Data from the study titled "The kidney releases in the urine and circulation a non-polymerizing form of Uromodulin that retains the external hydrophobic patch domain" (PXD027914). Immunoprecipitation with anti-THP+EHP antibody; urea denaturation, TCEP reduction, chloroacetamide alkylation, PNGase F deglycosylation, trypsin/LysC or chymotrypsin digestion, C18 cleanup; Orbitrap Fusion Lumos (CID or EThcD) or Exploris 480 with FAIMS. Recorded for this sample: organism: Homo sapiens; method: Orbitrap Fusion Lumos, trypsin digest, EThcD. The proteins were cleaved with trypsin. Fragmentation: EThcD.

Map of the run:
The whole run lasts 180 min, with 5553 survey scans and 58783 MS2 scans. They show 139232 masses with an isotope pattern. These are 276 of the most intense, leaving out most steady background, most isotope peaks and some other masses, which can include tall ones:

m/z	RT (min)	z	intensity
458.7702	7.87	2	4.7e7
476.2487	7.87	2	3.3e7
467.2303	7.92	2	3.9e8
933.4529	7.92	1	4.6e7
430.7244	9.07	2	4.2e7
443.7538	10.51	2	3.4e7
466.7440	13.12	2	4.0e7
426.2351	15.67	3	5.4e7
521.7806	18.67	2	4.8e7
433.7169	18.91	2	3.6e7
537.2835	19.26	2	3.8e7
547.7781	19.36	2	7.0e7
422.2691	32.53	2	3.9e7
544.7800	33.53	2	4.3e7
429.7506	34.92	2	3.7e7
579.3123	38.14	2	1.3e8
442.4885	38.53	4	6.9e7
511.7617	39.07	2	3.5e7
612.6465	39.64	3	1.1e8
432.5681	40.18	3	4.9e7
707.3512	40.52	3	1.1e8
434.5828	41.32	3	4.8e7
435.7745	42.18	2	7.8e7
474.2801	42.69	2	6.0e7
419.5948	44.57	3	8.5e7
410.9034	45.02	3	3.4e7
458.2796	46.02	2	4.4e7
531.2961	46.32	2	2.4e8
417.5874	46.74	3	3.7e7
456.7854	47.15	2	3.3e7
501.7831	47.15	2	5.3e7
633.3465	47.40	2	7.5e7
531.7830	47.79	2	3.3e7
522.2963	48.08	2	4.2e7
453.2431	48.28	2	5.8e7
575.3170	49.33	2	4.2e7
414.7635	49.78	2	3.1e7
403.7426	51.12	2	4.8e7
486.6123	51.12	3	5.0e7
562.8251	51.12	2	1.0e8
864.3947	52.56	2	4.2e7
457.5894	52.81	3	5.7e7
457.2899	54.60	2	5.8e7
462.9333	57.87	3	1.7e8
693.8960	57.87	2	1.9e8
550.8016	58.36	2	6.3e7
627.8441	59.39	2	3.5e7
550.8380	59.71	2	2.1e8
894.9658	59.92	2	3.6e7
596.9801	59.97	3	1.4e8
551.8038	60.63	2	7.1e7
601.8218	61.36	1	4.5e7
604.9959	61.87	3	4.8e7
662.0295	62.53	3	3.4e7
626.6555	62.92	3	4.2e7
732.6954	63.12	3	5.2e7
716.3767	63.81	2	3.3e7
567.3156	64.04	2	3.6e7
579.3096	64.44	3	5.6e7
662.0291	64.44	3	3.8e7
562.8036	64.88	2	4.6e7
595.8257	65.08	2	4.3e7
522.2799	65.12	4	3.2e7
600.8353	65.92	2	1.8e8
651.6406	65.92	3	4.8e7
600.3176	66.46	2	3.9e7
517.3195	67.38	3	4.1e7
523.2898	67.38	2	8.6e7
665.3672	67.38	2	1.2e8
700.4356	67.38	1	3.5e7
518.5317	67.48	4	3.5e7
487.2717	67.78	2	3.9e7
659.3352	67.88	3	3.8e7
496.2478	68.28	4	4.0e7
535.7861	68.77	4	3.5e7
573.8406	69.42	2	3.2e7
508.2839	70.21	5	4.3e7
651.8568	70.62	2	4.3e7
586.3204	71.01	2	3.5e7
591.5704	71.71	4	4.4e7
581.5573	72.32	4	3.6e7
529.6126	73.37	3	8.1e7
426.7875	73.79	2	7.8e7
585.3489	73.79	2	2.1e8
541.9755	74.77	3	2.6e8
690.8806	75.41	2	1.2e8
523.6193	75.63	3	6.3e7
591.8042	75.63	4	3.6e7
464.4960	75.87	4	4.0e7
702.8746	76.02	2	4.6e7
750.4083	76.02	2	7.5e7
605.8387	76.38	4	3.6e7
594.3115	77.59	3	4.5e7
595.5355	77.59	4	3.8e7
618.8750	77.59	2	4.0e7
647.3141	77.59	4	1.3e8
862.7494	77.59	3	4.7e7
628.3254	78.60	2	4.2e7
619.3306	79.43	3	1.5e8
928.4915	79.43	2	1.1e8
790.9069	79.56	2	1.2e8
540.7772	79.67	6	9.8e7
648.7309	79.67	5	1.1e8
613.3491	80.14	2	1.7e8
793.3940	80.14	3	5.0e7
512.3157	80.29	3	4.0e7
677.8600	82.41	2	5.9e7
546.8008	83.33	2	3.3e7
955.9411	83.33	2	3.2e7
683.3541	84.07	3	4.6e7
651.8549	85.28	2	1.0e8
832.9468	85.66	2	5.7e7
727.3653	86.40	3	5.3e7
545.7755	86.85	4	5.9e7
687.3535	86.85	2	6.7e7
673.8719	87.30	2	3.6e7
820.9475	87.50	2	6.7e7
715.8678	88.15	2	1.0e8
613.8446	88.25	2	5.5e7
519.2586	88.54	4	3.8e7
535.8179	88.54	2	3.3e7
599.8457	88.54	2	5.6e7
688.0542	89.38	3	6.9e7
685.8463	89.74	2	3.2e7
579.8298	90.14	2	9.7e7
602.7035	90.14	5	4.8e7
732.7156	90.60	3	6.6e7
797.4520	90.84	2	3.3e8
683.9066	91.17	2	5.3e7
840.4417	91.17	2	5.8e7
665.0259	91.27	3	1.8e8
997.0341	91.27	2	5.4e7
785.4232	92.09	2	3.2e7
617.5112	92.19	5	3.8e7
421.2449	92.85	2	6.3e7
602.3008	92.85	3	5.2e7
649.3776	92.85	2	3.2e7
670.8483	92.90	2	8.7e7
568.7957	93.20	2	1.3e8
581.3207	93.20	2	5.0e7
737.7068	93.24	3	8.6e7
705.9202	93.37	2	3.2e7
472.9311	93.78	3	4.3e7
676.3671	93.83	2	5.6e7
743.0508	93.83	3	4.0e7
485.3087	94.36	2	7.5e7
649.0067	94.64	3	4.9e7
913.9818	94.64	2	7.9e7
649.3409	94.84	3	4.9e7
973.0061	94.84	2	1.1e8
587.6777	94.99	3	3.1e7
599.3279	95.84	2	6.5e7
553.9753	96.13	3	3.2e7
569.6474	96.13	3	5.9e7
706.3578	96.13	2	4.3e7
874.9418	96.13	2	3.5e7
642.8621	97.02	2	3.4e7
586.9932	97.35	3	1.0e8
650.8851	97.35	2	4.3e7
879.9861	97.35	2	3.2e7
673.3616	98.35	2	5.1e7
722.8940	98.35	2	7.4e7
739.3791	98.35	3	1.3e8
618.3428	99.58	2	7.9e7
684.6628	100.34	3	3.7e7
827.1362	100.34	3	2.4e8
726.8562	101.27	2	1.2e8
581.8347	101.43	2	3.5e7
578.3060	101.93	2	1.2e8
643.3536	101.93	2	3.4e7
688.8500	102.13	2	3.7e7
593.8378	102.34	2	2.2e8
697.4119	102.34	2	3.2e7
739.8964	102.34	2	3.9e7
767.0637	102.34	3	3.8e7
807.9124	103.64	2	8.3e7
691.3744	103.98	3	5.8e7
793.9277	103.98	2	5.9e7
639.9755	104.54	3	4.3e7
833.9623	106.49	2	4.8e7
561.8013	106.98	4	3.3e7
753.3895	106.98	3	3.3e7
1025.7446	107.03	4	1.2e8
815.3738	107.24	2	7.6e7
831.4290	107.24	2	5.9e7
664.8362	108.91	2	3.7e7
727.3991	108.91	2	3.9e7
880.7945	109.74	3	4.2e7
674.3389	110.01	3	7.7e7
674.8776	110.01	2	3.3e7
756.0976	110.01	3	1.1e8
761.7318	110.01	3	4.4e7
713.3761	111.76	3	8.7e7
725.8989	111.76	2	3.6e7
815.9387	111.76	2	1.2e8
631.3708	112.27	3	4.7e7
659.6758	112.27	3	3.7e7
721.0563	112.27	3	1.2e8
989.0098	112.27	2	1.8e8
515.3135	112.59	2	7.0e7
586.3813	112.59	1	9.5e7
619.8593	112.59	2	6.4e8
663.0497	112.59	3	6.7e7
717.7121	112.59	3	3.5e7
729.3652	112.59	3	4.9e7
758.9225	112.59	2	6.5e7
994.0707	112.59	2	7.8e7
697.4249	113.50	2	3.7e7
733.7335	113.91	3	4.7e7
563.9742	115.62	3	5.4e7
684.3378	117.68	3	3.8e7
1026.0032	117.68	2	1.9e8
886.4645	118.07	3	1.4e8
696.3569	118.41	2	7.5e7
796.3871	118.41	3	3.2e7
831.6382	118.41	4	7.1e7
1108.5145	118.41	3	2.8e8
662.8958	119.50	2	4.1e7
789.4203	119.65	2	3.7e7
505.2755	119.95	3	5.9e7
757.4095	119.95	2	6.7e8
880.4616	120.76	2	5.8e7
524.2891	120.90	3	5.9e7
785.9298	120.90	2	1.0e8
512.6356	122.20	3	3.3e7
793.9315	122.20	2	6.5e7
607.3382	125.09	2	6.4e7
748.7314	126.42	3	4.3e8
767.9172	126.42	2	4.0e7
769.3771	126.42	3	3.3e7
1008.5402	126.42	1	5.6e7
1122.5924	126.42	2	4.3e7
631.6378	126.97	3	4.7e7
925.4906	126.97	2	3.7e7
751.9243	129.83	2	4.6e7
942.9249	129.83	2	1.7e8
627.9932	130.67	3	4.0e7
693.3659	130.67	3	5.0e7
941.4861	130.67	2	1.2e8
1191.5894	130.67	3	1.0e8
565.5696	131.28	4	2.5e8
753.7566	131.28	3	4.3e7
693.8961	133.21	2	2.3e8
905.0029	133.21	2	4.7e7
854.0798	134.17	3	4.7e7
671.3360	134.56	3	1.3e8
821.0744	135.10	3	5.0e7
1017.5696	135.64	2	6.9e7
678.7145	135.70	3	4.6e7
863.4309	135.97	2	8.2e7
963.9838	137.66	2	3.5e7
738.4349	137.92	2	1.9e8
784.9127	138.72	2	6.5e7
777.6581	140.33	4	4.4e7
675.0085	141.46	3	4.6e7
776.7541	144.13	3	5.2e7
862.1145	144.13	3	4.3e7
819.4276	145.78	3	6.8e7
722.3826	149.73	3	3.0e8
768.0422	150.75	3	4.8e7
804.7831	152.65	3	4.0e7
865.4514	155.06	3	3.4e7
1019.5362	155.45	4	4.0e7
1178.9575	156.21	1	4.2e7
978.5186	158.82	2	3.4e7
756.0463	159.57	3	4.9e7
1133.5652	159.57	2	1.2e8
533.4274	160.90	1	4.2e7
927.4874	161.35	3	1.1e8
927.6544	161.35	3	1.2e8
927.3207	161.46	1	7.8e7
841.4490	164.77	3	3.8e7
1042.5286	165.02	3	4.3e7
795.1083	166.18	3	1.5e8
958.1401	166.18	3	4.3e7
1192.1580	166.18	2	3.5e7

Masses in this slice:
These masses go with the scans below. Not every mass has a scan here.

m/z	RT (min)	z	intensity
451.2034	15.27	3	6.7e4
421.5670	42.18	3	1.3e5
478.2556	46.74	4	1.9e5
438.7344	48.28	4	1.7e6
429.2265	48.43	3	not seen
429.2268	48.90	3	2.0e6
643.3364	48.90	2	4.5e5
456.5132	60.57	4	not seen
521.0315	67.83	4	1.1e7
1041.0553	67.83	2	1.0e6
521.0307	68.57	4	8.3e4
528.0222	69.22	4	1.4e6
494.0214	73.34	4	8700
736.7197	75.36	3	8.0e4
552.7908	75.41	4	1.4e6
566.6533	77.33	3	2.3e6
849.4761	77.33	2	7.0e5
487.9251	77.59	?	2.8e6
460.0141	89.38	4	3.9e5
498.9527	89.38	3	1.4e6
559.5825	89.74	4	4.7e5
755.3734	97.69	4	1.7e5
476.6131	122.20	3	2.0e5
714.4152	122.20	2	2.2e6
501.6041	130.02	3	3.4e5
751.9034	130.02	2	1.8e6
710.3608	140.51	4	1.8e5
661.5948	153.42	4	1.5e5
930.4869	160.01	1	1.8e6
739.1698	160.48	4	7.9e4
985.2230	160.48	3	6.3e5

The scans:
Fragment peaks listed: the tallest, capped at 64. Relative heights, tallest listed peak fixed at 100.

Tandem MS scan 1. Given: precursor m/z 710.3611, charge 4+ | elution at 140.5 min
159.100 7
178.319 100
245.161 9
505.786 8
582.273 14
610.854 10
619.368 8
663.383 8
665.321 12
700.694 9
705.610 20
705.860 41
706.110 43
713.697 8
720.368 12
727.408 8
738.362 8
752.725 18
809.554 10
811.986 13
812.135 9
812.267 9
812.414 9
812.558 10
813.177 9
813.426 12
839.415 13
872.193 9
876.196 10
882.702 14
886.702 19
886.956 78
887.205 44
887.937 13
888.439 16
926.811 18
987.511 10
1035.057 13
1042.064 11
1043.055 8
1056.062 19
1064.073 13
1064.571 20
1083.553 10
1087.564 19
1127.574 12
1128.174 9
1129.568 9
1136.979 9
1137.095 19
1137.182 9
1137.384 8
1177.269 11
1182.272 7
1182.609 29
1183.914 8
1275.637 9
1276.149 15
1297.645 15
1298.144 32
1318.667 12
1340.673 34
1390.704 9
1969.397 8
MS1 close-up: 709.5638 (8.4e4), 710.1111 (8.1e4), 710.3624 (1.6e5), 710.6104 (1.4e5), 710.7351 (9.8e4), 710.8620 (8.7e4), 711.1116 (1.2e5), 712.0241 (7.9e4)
Best candidate: unidentified

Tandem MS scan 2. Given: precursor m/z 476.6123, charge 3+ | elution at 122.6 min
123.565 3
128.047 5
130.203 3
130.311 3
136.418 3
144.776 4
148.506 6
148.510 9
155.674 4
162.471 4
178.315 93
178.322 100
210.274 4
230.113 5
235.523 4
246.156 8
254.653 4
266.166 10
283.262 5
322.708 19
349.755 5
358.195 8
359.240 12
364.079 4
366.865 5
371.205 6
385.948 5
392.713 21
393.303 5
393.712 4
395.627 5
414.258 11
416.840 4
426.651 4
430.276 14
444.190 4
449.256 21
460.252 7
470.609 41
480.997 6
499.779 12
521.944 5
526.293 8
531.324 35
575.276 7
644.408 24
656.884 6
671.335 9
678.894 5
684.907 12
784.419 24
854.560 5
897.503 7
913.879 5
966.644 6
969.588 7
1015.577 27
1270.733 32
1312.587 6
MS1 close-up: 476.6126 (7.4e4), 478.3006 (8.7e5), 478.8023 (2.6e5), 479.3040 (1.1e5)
Best candidate: TQVNDLLLTALAR, probability 99%
What each peak is:
- 230.113: b2
- 246.156: y2
- 266.166: y5(2+)
- 322.708: y6(2+)
- 359.240: y3
- 414.258: z4
- 430.276: y4
- 460.252: c4
- 470.609: p-H2O(3+)
- 531.324: y5
- 575.276: c5
- 644.408: y6
- 671.335: b6
- 784.419: b7
- 854.560: z8
- 897.503: b8
- 969.588: z9
- 1015.577: c9
- 1270.733: c12

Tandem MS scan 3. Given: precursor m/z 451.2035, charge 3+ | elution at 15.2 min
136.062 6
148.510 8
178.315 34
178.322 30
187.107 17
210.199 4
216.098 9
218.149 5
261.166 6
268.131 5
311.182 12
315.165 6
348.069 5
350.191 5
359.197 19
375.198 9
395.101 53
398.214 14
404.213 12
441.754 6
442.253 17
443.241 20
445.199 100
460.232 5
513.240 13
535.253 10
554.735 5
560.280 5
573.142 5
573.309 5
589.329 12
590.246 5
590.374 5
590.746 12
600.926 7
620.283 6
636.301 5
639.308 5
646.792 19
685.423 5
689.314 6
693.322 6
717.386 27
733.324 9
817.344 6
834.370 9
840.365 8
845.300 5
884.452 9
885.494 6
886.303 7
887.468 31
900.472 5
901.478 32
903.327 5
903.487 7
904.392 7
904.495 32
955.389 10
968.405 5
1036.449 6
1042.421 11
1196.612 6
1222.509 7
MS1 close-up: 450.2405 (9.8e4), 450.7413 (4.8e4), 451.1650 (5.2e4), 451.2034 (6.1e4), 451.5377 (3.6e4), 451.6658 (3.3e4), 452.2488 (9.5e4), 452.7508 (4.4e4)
Best candidate: GVHSDYGTMADAK, probability 99%
What each peak is:
- 218.149: y2
- 268.131: y5(2+)
- 311.182: c3
- 315.165: y3-H2O
- 398.214: c4
- 404.213: y4
- 445.199: p-H2O(3+)
- 513.240: c5
- 535.253: y5
- 590.246: z11(2+)
- 620.283: z6
- 636.301: y6
- 693.322: y7
- 733.324: c7
- 817.344: b8
- 834.370: c8
- 840.365: z8
- 955.389: z9
- 1036.449: c10
- 1042.421: z10
- 1222.509: c12

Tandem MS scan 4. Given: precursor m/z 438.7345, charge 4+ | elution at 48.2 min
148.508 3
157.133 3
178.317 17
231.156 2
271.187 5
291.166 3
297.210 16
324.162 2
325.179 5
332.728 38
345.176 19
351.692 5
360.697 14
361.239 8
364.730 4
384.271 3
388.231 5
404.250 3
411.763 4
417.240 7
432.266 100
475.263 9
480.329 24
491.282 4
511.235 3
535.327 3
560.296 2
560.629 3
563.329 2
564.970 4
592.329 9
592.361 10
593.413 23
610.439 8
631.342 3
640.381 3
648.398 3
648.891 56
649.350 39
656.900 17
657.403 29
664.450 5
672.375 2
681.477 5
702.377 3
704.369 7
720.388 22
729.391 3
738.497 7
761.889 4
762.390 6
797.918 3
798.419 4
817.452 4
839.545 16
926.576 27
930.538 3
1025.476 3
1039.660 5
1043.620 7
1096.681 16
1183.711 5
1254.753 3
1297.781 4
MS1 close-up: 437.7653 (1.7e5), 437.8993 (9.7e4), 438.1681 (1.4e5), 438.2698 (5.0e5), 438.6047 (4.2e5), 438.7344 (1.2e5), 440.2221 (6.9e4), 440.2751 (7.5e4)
Best candidate: GREVIRDILDGTDHR, probability 90%
What each peak is:
- 231.156: c2
- 364.730: c6(2+)
- 535.327: c9(2+)
- 560.296: z14(3+)
- 560.629: z14(3+) iso1
- 729.391: c13(2+)
- 761.889: z13(2+)
- 762.390: z13(2+) iso1
- 797.918: c14(2+)
- 798.419: c14(2+) iso1
- 1025.476: z9
Another precursor seems to contribute: RPLIIAGTSLGSK, charge 3, m/z 438.27; its peaks: y3 291.166, y4 404.250, b4 480.329, y5 491.282, y6 592.329, b5 593.413, y7 649.350, b6 664.450, y8 720.388

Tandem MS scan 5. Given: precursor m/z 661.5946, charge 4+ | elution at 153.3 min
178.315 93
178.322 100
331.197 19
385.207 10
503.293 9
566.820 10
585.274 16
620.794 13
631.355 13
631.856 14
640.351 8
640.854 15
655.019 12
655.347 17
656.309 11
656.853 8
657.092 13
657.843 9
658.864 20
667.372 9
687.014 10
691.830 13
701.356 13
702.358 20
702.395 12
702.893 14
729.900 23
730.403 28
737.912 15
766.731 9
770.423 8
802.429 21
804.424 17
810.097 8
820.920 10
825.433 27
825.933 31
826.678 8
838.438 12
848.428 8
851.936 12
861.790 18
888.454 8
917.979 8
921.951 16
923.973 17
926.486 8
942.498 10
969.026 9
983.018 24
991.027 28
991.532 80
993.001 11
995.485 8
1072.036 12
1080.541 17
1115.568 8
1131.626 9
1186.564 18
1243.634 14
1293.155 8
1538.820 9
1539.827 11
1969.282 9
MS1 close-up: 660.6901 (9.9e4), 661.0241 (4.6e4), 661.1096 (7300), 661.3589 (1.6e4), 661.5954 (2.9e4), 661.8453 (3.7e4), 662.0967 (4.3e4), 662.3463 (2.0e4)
Best candidate: DTLRVPDAGDEAAAWVSAFIGKPTR, probability 99%
What each peak is:
- 503.293: c4
- 585.274: b11(2+)
- 620.794: b12(2+)
- 631.355: y11(2+)
- 631.856: y11(2+) iso1
- 656.309: b13(2+)
- 657.092: p-H2O(4+)
- 658.864: z12(2+)
- 687.014: y20(3+)
- 691.830: b14(2+)
- 702.395: y13(2+)
- 702.893: y13(2+) iso1
- 729.900: z14(2+)
- 730.403: z14(2+) iso1
- 737.912: y14(2+)
- 766.731: z22(3+)
- 802.429: y15(2+)
- 804.424: z23(3+)
- 851.936: z16(2+)
- 888.454: y17(2+)
- 921.951: c18(2+)
- 923.973: y18(2+)
- 942.498: c9
- 995.485: c19(2+)
- 1072.036: b21(2+)
- 1080.541: c21(2+)
- 1186.564: c11
- 1243.634: c24(2+)

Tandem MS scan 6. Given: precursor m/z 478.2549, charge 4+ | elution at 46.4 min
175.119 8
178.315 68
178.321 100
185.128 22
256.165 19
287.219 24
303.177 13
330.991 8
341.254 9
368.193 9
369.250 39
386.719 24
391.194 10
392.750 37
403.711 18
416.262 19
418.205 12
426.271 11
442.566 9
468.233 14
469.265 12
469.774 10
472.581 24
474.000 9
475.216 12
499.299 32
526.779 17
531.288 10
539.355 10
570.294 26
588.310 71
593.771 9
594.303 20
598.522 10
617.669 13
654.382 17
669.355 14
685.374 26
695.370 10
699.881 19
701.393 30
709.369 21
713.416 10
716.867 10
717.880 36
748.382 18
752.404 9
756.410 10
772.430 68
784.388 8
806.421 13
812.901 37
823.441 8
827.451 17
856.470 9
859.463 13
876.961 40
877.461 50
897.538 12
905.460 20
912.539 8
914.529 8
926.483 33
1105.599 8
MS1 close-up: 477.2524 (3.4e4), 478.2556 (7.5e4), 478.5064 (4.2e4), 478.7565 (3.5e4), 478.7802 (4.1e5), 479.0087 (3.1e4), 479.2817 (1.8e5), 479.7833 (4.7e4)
Best candidate: LREDIQSVFHRDPAAR, probability 99%
What each peak is:
- 175.119: y1
- 287.219: c2
- 386.719: c6(2+)
- 403.711: z7(2+)
- 416.262: c3
- 474.000: p-NH3(4+)
- 526.779: z9(2+)
- 531.288: c4
- 570.294: z10(2+)
- 594.303: z15(3+)
- 669.355: z6
- 685.374: y6
- 699.881: c11(2+)
- 748.382: z13(2+)
- 772.430: c6
- 806.421: z7
- 812.901: z14(2+)
- 859.463: c7
- 876.961: c15(2+)
- 877.461: c15(2+) iso1
- 1105.599: c9

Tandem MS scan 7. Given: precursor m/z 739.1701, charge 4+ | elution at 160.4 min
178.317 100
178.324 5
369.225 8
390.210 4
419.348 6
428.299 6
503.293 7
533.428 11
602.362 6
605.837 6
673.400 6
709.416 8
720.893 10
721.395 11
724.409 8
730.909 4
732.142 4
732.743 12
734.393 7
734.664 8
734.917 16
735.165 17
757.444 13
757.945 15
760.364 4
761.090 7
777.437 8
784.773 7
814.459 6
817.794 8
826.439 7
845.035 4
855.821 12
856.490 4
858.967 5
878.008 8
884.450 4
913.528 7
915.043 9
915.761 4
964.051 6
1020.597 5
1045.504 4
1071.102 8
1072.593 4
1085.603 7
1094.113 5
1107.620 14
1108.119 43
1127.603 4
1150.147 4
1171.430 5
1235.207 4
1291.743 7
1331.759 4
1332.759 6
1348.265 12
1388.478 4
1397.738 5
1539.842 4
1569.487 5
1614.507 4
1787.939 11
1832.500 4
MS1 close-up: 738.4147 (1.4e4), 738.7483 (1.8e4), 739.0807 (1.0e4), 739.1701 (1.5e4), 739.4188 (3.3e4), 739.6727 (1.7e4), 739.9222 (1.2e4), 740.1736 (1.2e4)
Best candidate: QFQPKPALLLTYLPLSDGGQLAVLNTR, probability 90%
What each peak is:
- 390.210: y3
- 503.293: y4
- 602.362: y5
- 673.400: y6
- 709.416: c12(2+)
- 720.893: y14(2+)
- 721.395: y14(2+) iso1
- 734.664: p-H2O(4+)
- 734.917: p-NH3(4+)
- 735.165: p-NH3(4+) iso1
- 757.444: b13(2+)
- 757.945: b13(2+) iso1
- 777.437: y15(2+)
- 814.459: c7
- 858.967: y16(2+)
- 1071.102: z20(2+)
- 1127.603: z11
- 1331.759: z25(2+)
- 1348.265: c25(2+)

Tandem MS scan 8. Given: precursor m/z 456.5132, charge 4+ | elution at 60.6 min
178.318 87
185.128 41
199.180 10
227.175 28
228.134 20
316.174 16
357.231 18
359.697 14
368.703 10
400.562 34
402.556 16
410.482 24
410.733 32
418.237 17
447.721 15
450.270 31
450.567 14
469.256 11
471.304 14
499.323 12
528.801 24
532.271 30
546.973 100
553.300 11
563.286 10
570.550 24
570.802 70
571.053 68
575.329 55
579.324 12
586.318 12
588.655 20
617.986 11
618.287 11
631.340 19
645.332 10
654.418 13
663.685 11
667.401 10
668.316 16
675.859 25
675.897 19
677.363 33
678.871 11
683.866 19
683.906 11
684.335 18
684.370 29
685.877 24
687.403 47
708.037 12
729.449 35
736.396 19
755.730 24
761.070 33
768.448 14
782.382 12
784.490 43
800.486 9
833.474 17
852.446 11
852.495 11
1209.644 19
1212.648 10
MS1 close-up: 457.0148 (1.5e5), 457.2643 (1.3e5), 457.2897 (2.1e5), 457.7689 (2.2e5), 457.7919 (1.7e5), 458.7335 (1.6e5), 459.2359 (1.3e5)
Best candidate: LAPELLHGAHTAAGVPLR, probability 90%
What each peak is:
- 185.128: b2
- 228.134: internal AGV
- 410.482: y16(4+)
- 410.733: y16(4+) iso1
- 528.801: c10(2+)
- 546.973: y16(3+)
- 579.324: c11(2+)
- 654.418: c6
- 667.401: z7
- 678.871: c14(2+)
- 768.448: z8
- 833.474: c17(2+)

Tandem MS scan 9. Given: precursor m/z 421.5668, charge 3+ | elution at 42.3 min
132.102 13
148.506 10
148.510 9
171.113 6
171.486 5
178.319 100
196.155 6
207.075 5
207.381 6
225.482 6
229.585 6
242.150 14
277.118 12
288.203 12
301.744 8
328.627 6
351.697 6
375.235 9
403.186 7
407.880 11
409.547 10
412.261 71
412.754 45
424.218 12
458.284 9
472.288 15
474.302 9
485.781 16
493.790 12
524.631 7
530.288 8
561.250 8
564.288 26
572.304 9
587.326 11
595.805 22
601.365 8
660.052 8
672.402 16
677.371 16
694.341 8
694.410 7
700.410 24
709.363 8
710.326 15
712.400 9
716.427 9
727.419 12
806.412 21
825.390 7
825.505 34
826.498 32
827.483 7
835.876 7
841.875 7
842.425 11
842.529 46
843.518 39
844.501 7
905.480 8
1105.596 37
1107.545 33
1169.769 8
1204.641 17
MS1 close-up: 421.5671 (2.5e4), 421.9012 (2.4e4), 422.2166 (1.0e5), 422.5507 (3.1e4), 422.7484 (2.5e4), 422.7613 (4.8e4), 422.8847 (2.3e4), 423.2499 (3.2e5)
Best candidate: FENRLEVTVR, probability 99%
What each peak is:
- 277.118: b2
- 375.235: y3
- 458.284: z4
- 474.302: y4
- 485.781: z8(2+)
- 493.790: y8(2+)
- 564.288: c4
- 587.326: z5
- 677.371: c5
- 700.410: z6
- 716.427: y6
- 806.412: c6
- 905.480: c7
- 1105.596: c9

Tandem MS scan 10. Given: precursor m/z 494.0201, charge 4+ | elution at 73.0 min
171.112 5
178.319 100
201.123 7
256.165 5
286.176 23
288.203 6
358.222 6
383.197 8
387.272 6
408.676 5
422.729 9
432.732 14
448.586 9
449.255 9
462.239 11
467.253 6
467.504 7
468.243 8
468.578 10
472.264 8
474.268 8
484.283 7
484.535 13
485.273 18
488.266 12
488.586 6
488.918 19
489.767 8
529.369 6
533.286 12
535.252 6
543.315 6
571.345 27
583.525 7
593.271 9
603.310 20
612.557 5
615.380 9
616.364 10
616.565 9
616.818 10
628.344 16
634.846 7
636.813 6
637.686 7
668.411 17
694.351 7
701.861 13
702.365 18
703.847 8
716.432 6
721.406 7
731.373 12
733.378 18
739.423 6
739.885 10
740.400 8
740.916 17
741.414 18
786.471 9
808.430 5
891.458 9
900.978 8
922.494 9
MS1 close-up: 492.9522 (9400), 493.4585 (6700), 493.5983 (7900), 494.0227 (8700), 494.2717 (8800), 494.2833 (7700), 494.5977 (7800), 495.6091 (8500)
Best candidate: RMVEMLNKGETLPVDLK, probability 95%
What each peak is:
- 286.176: y5(2+)
- 449.255: y8-NH3(2+)
- 468.243: b12(3+)
- 468.578: b12(3+) iso1
- 489.767: p-NH3(4+)
- 533.286: c4
- 571.345: y5
- 603.310: c10(2+)
- 636.813: b11-NH3(2+)
- 668.411: z6
- 701.861: b12(2+)
- 702.365: b12(2+) iso1
- 721.406: z13(2+)
- 808.430: c14(2+)
- 891.458: c7
- 900.978: z16(2+)
- 922.494: c16(2+)

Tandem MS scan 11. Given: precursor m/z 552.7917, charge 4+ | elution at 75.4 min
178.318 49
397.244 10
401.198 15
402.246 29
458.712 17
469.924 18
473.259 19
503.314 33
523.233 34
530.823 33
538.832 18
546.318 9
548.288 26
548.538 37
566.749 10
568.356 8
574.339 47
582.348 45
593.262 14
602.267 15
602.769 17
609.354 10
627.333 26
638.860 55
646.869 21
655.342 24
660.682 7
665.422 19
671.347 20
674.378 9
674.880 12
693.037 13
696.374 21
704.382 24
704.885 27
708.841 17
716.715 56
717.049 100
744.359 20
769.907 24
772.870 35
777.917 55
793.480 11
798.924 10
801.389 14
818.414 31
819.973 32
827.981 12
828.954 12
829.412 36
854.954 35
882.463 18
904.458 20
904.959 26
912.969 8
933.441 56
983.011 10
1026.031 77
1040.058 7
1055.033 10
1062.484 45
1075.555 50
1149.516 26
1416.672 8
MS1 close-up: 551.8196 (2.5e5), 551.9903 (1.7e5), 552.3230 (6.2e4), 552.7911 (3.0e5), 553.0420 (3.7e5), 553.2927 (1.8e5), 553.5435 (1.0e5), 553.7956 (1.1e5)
Best candidate: DLRDPGFDESAPVAGLKPAPR, probability 99%
What each peak is:
- 397.244: z8(2+)
- 401.198: b7(2+)
- 402.246: c3
- 458.712: b8(2+)
- 469.924: y14(3+)
- 503.314: y10(2+)
- 523.233: b9(2+)
- 530.823: z11(2+)
- 538.832: y11(2+)
- 548.288: p-H2O(4+)
- 548.538: p-NH3(4+)
- 566.749: b10(2+)
- 568.356: y5
- 574.339: z12(2+)
- 582.348: y12(2+)
- 593.262: b11-H2O(2+)
- 602.267: b11(2+)
- 602.769: b11(2+) iso1
- 638.860: z13(2+)
- 646.869: y13(2+)
- 655.342: z19(3+)
- 660.682: y19(3+)
- 665.422: z6
- 671.347: c6
- 693.037: z20(3+)
- 696.374: z14(2+)
- 704.382: y14(2+)
- 704.885: y14(2+) iso1
- 708.841: c13(2+)
- 744.359: c14(2+)
- 769.907: z15(2+)
- 772.870: c15(2+)
- 777.917: y15(2+)
- 793.480: z8
- 801.389: b7
- 818.414: c7
- 829.412: c16(2+)
- 854.954: y17(2+)
- 904.458: z18(2+)
- 904.959: z18(2+) iso1
- 933.441: c8
- 1026.031: c20(2+)
- 1062.484: c9
- 1149.516: c10
- 1416.672: c13

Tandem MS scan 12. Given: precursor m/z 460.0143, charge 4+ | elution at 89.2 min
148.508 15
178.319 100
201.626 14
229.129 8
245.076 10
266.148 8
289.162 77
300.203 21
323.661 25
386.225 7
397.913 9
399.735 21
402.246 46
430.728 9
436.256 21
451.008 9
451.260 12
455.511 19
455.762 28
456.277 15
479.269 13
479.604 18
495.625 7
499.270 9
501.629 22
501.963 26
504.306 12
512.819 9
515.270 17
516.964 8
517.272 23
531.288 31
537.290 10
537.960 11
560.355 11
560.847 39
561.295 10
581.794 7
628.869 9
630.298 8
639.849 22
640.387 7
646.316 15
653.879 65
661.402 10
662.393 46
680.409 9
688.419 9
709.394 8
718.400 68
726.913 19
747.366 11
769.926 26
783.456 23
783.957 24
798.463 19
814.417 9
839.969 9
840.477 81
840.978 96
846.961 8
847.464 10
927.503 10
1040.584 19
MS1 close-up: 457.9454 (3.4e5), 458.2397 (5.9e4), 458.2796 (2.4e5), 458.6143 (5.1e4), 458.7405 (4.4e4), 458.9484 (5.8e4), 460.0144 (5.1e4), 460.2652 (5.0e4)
Best candidate: KGPLFTHLLLADEINR, probability 50%; or KGPIFTHLLLADEINR, probability 50%
The sequence fits with Ile and with Leu.
What each peak is for the leading candidate:
- 201.626: y3(2+)
- 245.076: internal DE
- 266.148: y4(2+)
- 289.162: y2
- 300.203: c3
- 323.661: y5(2+)
- 386.225: z3
- 397.913: b11(3+)
- 399.735: c7(2+)
- 402.246: y3
- 436.256: b12(3+)
- 455.511: p-H2O(4+)
- 455.762: p-NH3(4+)
- 456.277: c8(2+)
- 479.269: b13(3+)
- 479.604: b13(3+) iso1
- 504.306: b9(2+)
- 512.819: c9(2+)
- 515.270: z4
- 516.964: b14(3+)
- 531.288: y4
- 560.355: c5
- 560.847: b10(2+)
- 630.298: z5
- 639.849: z11(2+)
- 646.316: y5
- 653.879: b12(2+)
- 661.402: c6
- 662.393: c12(2+)
- 709.394: b13-H2O(2+)
- 718.400: b13(2+)
- 726.913: c13(2+)
- 769.926: z13(2+)
- 783.456: c14(2+)
- 783.957: c14(2+) iso1
- 798.463: c7
- 814.417: z7
- 840.477: c15(2+)
- 840.978: c15(2+) iso1
- 846.961: z15(2+)
- 847.464: z15(2+) iso1
- 927.503: z8
- 1040.584: z9

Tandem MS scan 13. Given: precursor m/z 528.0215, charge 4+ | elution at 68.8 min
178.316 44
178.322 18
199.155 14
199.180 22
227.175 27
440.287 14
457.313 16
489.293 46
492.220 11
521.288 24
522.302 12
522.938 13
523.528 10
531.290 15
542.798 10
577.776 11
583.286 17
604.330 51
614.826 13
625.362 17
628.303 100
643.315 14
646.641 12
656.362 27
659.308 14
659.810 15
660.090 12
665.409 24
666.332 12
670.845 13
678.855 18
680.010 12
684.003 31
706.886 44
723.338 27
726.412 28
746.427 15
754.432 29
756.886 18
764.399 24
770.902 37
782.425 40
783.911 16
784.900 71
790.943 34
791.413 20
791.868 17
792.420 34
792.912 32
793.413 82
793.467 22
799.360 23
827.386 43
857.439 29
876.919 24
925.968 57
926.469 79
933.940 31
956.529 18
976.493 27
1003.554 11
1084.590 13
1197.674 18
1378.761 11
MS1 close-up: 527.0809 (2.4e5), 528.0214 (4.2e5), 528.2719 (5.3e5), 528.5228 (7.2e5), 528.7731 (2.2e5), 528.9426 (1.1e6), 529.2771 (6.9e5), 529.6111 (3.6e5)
Best candidate: LLNVAHQYQLNTDWHTR, probability 99%
What each peak is:
- 199.180: a2
- 227.175: b2
- 440.287: b4
- 457.313: c4
- 542.798: c9(2+)
- 577.776: z9(2+)
- 583.286: z4
- 628.303: y15(3+)
- 656.362: c11(2+)
- 659.308: z10(2+)
- 659.810: z10(2+) iso1
- 665.409: c6
- 706.886: c12(2+)
- 723.338: z11(2+)
- 764.399: c13(2+)
- 791.868: z12(2+)
- 793.467: c7
- 799.360: z6
- 827.386: z13(2+)
- 857.439: c14(2+)
- 876.919: z14(2+)
- 925.968: c15(2+)
- 926.469: c15(2+) iso1
- 933.940: z15(2+)
- 956.529: c8
- 976.493: c16(2+)
- 1084.590: c9
- 1197.674: c10

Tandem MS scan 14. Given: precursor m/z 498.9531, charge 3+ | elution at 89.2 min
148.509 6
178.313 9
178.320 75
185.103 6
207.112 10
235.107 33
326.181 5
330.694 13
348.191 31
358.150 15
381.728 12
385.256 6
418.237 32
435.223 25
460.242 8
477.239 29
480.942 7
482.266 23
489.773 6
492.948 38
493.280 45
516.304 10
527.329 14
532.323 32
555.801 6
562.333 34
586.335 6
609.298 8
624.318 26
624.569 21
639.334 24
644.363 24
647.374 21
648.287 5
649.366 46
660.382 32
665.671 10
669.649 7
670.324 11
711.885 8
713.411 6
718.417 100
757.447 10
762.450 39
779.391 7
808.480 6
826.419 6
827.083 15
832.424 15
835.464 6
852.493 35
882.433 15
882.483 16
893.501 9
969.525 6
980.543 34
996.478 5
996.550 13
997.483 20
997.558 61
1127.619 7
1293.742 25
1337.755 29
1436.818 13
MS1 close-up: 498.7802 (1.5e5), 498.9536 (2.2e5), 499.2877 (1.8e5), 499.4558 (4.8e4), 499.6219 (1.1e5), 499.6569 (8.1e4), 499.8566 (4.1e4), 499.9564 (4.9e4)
Best candidate: QGKPVDPLQFLPR, probability 99%
What each peak is:
- 330.694: y5(2+)
- 385.256: y3
- 418.237: b8(2+)
- 482.266: b9(2+)
- 492.948: p-H2O(3+)
- 493.280: y8(2+)
- 516.304: z4
- 527.329: c5
- 532.323: y4
- 555.801: b10(2+)
- 644.363: z5
- 647.374: z11(2+)
- 660.382: y5
- 757.447: z6
- 835.464: b8
- 852.493: c8
- 969.525: z8
- 980.543: c9
- 1127.619: c10
- 1293.742: z11
- 1337.755: c12

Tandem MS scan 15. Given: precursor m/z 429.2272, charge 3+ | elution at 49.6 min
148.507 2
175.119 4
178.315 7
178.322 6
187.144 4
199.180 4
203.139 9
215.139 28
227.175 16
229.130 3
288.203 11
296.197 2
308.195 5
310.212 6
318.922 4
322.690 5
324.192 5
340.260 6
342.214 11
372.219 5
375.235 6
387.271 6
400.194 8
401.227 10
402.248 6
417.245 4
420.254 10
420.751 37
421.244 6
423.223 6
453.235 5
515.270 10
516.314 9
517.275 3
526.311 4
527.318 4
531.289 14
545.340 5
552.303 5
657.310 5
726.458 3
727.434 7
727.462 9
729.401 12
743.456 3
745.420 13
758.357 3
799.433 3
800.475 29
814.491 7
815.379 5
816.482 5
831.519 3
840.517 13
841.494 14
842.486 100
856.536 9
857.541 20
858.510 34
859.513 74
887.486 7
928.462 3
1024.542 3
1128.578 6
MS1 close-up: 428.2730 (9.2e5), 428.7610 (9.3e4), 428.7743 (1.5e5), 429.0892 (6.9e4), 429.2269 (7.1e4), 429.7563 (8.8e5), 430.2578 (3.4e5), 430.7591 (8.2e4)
Best candidate: SSAHAWTGLSLR, probability 90%
What each peak is:
- 175.119: y1
- 288.203: y2
- 375.235: y3
- 400.194: c4
- 423.223: p-H2O(3+)
- 545.340: y5
- 657.310: c6
- 758.357: c7
- 815.379: c8
- 887.486: z8
- 928.462: c9
- 1024.542: z9
- 1128.578: c11

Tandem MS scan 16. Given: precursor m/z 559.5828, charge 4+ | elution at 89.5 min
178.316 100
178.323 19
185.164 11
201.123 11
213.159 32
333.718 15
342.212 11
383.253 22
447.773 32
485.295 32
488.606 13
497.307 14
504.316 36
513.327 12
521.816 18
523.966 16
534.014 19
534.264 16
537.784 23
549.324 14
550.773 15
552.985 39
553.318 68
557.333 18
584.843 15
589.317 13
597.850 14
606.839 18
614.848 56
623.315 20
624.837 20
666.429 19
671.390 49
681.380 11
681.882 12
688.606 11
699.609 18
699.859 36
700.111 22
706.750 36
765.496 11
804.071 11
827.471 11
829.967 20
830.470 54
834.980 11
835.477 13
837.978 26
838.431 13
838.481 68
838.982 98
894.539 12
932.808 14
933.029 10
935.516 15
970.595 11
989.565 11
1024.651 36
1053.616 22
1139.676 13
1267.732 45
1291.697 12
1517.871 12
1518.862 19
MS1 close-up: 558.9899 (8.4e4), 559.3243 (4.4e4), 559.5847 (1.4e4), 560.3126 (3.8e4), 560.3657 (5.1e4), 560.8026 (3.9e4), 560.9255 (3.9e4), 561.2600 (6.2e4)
Best candidate: TRPLVVVELDAGNPTLATLKK, probability 99%
What each peak is:
- 185.164: internal LV-CO
- 213.159: internal LV
- 333.718: b6(2+)
- 383.253: b7(2+)
- 447.773: b8(2+)
- 485.295: z9(2+)
- 504.316: b9(2+)
- 521.816: y10(2+)
- 523.966: y15(3+)
- 549.324: z11(2+)
- 553.318: b10-NH3(2+)
- 557.333: y11(2+)
- 606.839: z12(2+)
- 614.848: y12(2+)
- 666.429: b6
- 671.390: y13(2+)
- 706.750: z20(3+)
- 765.496: b7
- 834.980: y16(2+)
- 835.477: y16(2+) iso1
- 894.539: b8
- 933.029: c18(2+)
- 970.595: z9+H
- 1024.651: c9
- 1053.616: c20(2+)
- 1139.676: c10
- 1267.732: c12

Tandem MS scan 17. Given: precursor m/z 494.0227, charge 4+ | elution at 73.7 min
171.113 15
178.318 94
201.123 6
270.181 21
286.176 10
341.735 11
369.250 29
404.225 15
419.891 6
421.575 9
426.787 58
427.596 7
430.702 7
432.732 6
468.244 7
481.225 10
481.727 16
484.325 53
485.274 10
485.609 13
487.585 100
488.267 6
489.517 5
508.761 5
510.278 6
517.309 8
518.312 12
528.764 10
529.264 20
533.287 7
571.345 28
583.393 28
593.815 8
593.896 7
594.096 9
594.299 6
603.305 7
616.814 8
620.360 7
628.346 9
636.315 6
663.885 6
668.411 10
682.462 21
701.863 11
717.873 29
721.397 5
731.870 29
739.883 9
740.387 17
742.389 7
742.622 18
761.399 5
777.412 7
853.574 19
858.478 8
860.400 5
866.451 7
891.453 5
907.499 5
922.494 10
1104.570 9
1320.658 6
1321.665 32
The same precursor as scan 10. Recurring here: scan 10's c4, c7, c10(2+), c16(2+), y5, y5(2+), z6 and z13(2+).
Best candidate: RMVEMLNKGETLPVDLK, probability 90%
What each peak is:
- 286.176: y5(2+)
- 468.244: b12(3+)
- 489.517: p-H2O(4+)
- 510.278: c8(2+)
- 533.287: c4
- 571.345: y5
- 603.305: c10(2+)
- 636.315: b11-H2O(2+)
- 663.885: y12(2+)
- 668.411: z6
- 701.863: b12(2+)
- 721.397: z13(2+)
- 777.412: c6
- 891.453: c7
- 922.494: c16(2+)

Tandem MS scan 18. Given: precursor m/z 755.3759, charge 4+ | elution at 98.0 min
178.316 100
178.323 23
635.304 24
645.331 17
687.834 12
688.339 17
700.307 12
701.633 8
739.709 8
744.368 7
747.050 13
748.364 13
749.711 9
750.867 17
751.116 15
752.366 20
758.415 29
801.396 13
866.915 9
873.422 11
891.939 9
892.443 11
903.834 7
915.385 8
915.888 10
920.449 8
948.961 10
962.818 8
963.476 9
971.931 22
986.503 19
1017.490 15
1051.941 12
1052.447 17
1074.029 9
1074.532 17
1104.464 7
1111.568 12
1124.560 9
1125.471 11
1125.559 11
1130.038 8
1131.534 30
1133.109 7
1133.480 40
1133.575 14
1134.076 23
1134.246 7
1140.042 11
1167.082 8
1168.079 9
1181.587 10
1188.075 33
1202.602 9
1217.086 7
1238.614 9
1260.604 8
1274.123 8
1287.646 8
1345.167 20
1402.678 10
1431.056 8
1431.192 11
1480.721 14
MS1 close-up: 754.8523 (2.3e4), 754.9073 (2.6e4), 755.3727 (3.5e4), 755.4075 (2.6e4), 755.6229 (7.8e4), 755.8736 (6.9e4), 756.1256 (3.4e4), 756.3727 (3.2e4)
Best candidate: GGQGTGLGLAIC(cam)QGMVGAHGGHISVADGIDGR, probability 90%
What each peak is:
- 645.331: c8
- 687.834: z14(2+)
- 688.339: z14(2+) iso1
- 750.867: p-H2O(4+)
- 751.116: p-NH3(4+)
- 758.415: c9
- 801.396: z17(2+)
- 866.915: z18(2+)
- 873.422: z9
- 891.939: c19(2+)
- 892.443: c19(2+) iso1
- 920.449: c20(2+)
- 948.961: c21(2+)
- 963.476: z30(3+)
- 986.503: z10
- 1017.490: c22(2+)
- 1074.029: c23(2+)
- 1074.532: c23(2+) iso1
- 1131.534: z23(2+)
- 1167.082: c25(2+)
- 1181.587: z12+H
- 1188.075: z24(2+)
- 1202.602: c26(2+)
- 1238.614: z13+H
- 1287.646: c14
- 1345.167: c29(2+)
- 1402.678: c30(2+)
- 1431.192: c31(2+)

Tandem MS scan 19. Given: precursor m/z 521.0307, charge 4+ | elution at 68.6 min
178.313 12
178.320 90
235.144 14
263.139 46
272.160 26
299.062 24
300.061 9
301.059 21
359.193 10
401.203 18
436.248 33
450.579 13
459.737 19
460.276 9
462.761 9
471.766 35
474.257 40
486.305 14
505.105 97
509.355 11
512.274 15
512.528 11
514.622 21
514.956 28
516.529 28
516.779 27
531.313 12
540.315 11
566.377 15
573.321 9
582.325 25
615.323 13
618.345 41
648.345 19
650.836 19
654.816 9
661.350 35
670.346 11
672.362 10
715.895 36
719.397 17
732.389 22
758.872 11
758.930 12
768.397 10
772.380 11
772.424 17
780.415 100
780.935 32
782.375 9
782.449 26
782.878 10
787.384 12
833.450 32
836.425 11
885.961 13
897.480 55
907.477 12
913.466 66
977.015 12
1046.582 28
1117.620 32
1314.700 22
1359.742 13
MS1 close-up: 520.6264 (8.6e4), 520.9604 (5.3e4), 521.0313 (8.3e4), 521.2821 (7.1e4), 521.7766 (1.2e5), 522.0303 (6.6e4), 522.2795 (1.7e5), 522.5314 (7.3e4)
Best candidate: KLLHGSEVPTTWADLQTGK, probability 99%
What each peak is:
- 450.579: b12(3+)
- 459.737: y8(2+)
- 474.257: b13(3+)
- 509.355: c4
- 516.529: p-H2O(4+)
- 516.779: p-NH3(4+)
- 531.313: z5+H
- 540.315: c10(2+)
- 566.377: c5
- 573.321: b11-H2O(2+)
- 582.325: b11(2+)
- 650.836: z12(2+)
- 661.350: y6
- 719.397: c13(2+)
- 732.389: y7
- 758.872: z14(2+)
- 768.397: b14(2+)
- 782.449: c7
- 787.384: z15(2+)
- 833.450: c15(2+)
- 897.480: c16(2+)
- 977.015: y18(2+)

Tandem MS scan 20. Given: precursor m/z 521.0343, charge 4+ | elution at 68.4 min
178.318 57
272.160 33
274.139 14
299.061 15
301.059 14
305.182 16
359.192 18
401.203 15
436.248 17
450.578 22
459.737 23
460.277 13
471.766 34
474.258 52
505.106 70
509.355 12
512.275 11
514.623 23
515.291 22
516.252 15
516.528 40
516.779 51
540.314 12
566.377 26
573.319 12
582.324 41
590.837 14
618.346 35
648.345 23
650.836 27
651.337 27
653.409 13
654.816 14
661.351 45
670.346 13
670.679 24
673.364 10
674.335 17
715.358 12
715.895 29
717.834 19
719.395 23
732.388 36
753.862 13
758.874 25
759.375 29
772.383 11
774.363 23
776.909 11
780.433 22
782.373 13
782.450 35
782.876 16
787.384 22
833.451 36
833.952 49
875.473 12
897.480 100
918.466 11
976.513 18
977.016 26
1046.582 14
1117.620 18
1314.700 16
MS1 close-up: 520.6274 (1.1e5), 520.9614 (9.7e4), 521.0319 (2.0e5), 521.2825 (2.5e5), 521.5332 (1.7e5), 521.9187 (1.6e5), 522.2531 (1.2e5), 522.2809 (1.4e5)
The same precursor as scan 19 and at about the same time. The peaks in common include that scan's c16(2+), y6, y7, y8(2+), y18(2+), z12(2+), z14(2+) and z15(2+).
Best candidate: KLLHGSEVPTTWADLQTGK, probability 90%
What each peak is:
- 305.182: y3
- 450.578: b12(3+)
- 459.737: y8(2+)
- 474.258: b13(3+)
- 509.355: c4
- 516.528: p-H2O(4+)
- 516.779: p-NH3(4+)
- 540.314: c10(2+)
- 566.377: c5
- 573.319: b11-H2O(2+)
- 582.324: b11(2+)
- 590.837: c11(2+)
- 650.836: z12(2+)
- 651.337: z12(2+) iso1
- 653.409: c6
- 661.351: y6
- 715.358: z13(2+)
- 719.395: c13(2+)
- 732.388: y7
- 758.874: z14(2+)
- 759.375: z14(2+) iso1
- 776.909: c14(2+)
- 782.450: c7
- 787.384: z15(2+)
- 833.451: c15(2+)
- 833.952: c15(2+) iso1
- 897.480: c16(2+)
- 918.466: y8
- 976.513: c18(2+)
- 977.016: y18(2+)

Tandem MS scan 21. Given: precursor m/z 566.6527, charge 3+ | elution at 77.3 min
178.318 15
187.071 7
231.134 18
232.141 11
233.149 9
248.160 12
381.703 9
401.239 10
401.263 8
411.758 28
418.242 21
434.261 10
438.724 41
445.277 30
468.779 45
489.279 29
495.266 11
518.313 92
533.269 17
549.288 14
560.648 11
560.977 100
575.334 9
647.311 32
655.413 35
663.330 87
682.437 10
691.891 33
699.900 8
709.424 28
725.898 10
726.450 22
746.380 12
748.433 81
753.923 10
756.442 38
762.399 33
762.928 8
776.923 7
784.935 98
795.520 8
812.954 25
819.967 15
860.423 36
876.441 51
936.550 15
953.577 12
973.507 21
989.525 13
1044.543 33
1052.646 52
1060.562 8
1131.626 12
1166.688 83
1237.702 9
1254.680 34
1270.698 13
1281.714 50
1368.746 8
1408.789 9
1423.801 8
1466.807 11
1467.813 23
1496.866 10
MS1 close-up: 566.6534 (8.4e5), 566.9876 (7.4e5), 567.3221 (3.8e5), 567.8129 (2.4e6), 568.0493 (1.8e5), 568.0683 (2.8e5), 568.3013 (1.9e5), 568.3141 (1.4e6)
Best candidate: GELKIPAINVNDSVTK, probability 99%
What each peak is:
- 187.071: b2
- 231.134: y2-NH3
- 232.141: z2
- 233.149: z2+H
- 248.160: y2
- 381.703: y7(2+)
- 411.758: b8(2+)
- 418.242: z4
- 434.261: y4
- 438.724: y8(2+)
- 445.277: c4
- 468.779: b9(2+)
- 495.266: y9(2+)
- 518.313: b10(2+)
- 533.269: z5
- 549.288: y5
- 560.648: p-H2O(3+)
- 560.977: p-NH3(3+)
- 575.334: b11(2+)
- 647.311: z6
- 655.413: c6
- 663.330: y6
- 691.891: z13(2+)
- 699.900: y13(2+)
- 709.424: b7
- 725.898: b14(2+)
- 726.450: c7
- 746.380: z7
- 748.433: z14(2+)
- 756.442: y14(2+)
- 762.399: y7
- 784.935: c15(2+)
- 812.954: z15(2+)
- 860.423: z8
- 876.441: y8
- 936.550: b9
- 953.577: c9
- 973.507: z9
- 989.525: y9
- 1044.543: z10
- 1052.646: c10
- 1060.562: y10
- 1166.688: c11
- 1254.680: z12
- 1270.698: y12
- 1281.714: c12
- 1368.746: c13
- 1466.807: c14-H
- 1467.813: c14
- 1496.866: z14+H

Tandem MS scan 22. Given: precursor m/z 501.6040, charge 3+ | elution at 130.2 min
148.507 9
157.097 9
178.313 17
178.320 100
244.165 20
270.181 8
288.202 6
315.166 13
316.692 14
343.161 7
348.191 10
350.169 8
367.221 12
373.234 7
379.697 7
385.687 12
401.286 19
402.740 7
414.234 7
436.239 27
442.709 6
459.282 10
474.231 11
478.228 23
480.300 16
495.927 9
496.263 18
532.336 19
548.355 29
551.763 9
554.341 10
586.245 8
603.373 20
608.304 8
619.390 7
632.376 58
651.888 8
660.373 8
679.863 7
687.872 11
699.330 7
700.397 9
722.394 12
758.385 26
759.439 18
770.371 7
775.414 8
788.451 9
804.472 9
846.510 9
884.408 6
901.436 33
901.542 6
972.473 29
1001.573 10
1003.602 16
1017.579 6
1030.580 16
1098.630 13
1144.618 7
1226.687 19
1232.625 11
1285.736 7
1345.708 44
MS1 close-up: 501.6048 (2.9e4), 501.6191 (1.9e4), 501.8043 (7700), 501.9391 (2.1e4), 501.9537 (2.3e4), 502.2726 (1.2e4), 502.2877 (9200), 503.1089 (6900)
Best candidate: GADVNEIANAFLLR, probability 99%
What each peak is:
- 288.202: y2
- 343.161: b4
- 367.221: y6(2+)
- 401.286: y3
- 402.740: y7(2+)
- 459.282: y8(2+)
- 474.231: c5
- 495.927: p-NH3(3+)
- 532.336: z4
- 548.355: y4
- 586.245: b6
- 603.373: z5
- 619.390: y5
- 679.863: z12(2+)
- 687.872: y12(2+)
- 699.330: b7
- 770.371: b8
- 788.451: z7
- 804.472: y7
- 884.408: b9
- 901.436: c9
- 901.542: z8
- 972.473: c10
- 1030.580: z9
- 1144.618: z10
- 1232.625: c12
- 1345.708: c13
Another precursor seems to contribute: SNLVGMGVLPLQFK, charge 3, m/z 501.62; its peaks: b3 315.166, b4 414.234, y5 632.376, b8 758.385

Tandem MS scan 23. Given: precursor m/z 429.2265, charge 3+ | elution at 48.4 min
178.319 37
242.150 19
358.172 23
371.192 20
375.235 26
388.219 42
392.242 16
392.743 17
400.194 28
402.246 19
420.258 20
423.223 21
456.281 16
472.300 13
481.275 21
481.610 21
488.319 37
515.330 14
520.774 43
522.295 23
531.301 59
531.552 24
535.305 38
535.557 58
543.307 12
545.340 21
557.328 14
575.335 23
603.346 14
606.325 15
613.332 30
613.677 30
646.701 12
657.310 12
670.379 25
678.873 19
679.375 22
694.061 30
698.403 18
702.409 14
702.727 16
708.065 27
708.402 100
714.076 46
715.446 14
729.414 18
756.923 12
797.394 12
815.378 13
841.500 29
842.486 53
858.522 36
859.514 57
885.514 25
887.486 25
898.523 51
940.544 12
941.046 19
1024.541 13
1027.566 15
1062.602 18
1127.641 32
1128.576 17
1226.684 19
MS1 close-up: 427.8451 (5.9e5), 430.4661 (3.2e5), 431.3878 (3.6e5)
The same precursor as scan 15. Recurring here: scan 15's c4, c6, c8, c11, y3, y5, z8 and z9.
Best candidate: SSAHAWTGLSLR, probability 90%
What each peak is:
- 375.235: y3
- 400.194: c4
- 423.223: p-H2O(3+)
- 472.300: z4
- 488.319: y4
- 545.340: y5
- 657.310: c6
- 815.378: c8
- 887.486: z8
- 1024.541: z9
- 1128.576: c11

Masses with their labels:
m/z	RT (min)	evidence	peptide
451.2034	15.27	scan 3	GVHSDYGTMADAK
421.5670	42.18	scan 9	FENRLEVTVR
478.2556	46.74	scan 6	LREDIQSVFHRDPAAR
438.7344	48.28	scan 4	GREVIRDILDGTDHR
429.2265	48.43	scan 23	SSAHAWTGLSLR
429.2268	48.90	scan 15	SSAHAWTGLSLR
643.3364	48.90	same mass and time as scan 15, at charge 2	SSAHAWTGLSLR
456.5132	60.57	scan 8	LAPELLHGAHTAAGVPLR
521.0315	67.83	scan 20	KLLHGSEVPTTWADLQTGK
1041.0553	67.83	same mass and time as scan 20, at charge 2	KLLHGSEVPTTWADLQTGK
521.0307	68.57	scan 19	KLLHGSEVPTTWADLQTGK
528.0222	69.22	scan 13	LLNVAHQYQLNTDWHTR
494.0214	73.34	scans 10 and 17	RMVEMLNKGETLPVDLK
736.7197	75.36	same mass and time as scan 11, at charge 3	DLRDPGFDESAPVAGLKPAPR
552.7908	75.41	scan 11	DLRDPGFDESAPVAGLKPAPR
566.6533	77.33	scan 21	GELKIPAINVNDSVTK
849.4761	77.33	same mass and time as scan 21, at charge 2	GELKIPAINVNDSVTK
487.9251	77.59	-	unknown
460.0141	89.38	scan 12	KGPLFTHLLLADEINR (I or L uncertain)
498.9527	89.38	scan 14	QGKPVDPLQFLPR
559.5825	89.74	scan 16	TRPLVVVELDAGNPTLATLKK
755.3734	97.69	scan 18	GGQGTGLGLAIC(cam)QGMVGAHGGHISVADGIDGR
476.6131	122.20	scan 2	TQVNDLLLTALAR
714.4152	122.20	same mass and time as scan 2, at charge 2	TQVNDLLLTALAR
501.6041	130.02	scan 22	GADVNEIANAFLLR
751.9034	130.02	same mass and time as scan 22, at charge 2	GADVNEIANAFLLR
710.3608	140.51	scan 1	unknown
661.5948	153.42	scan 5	DTLRVPDAGDEAAAWVSAFIGKPTR
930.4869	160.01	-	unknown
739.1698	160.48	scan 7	QFQPKPALLLTYLPLSDGGQLAVLNTR
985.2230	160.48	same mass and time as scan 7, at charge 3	QFQPKPALLLTYLPLSDGGQLAVLNTR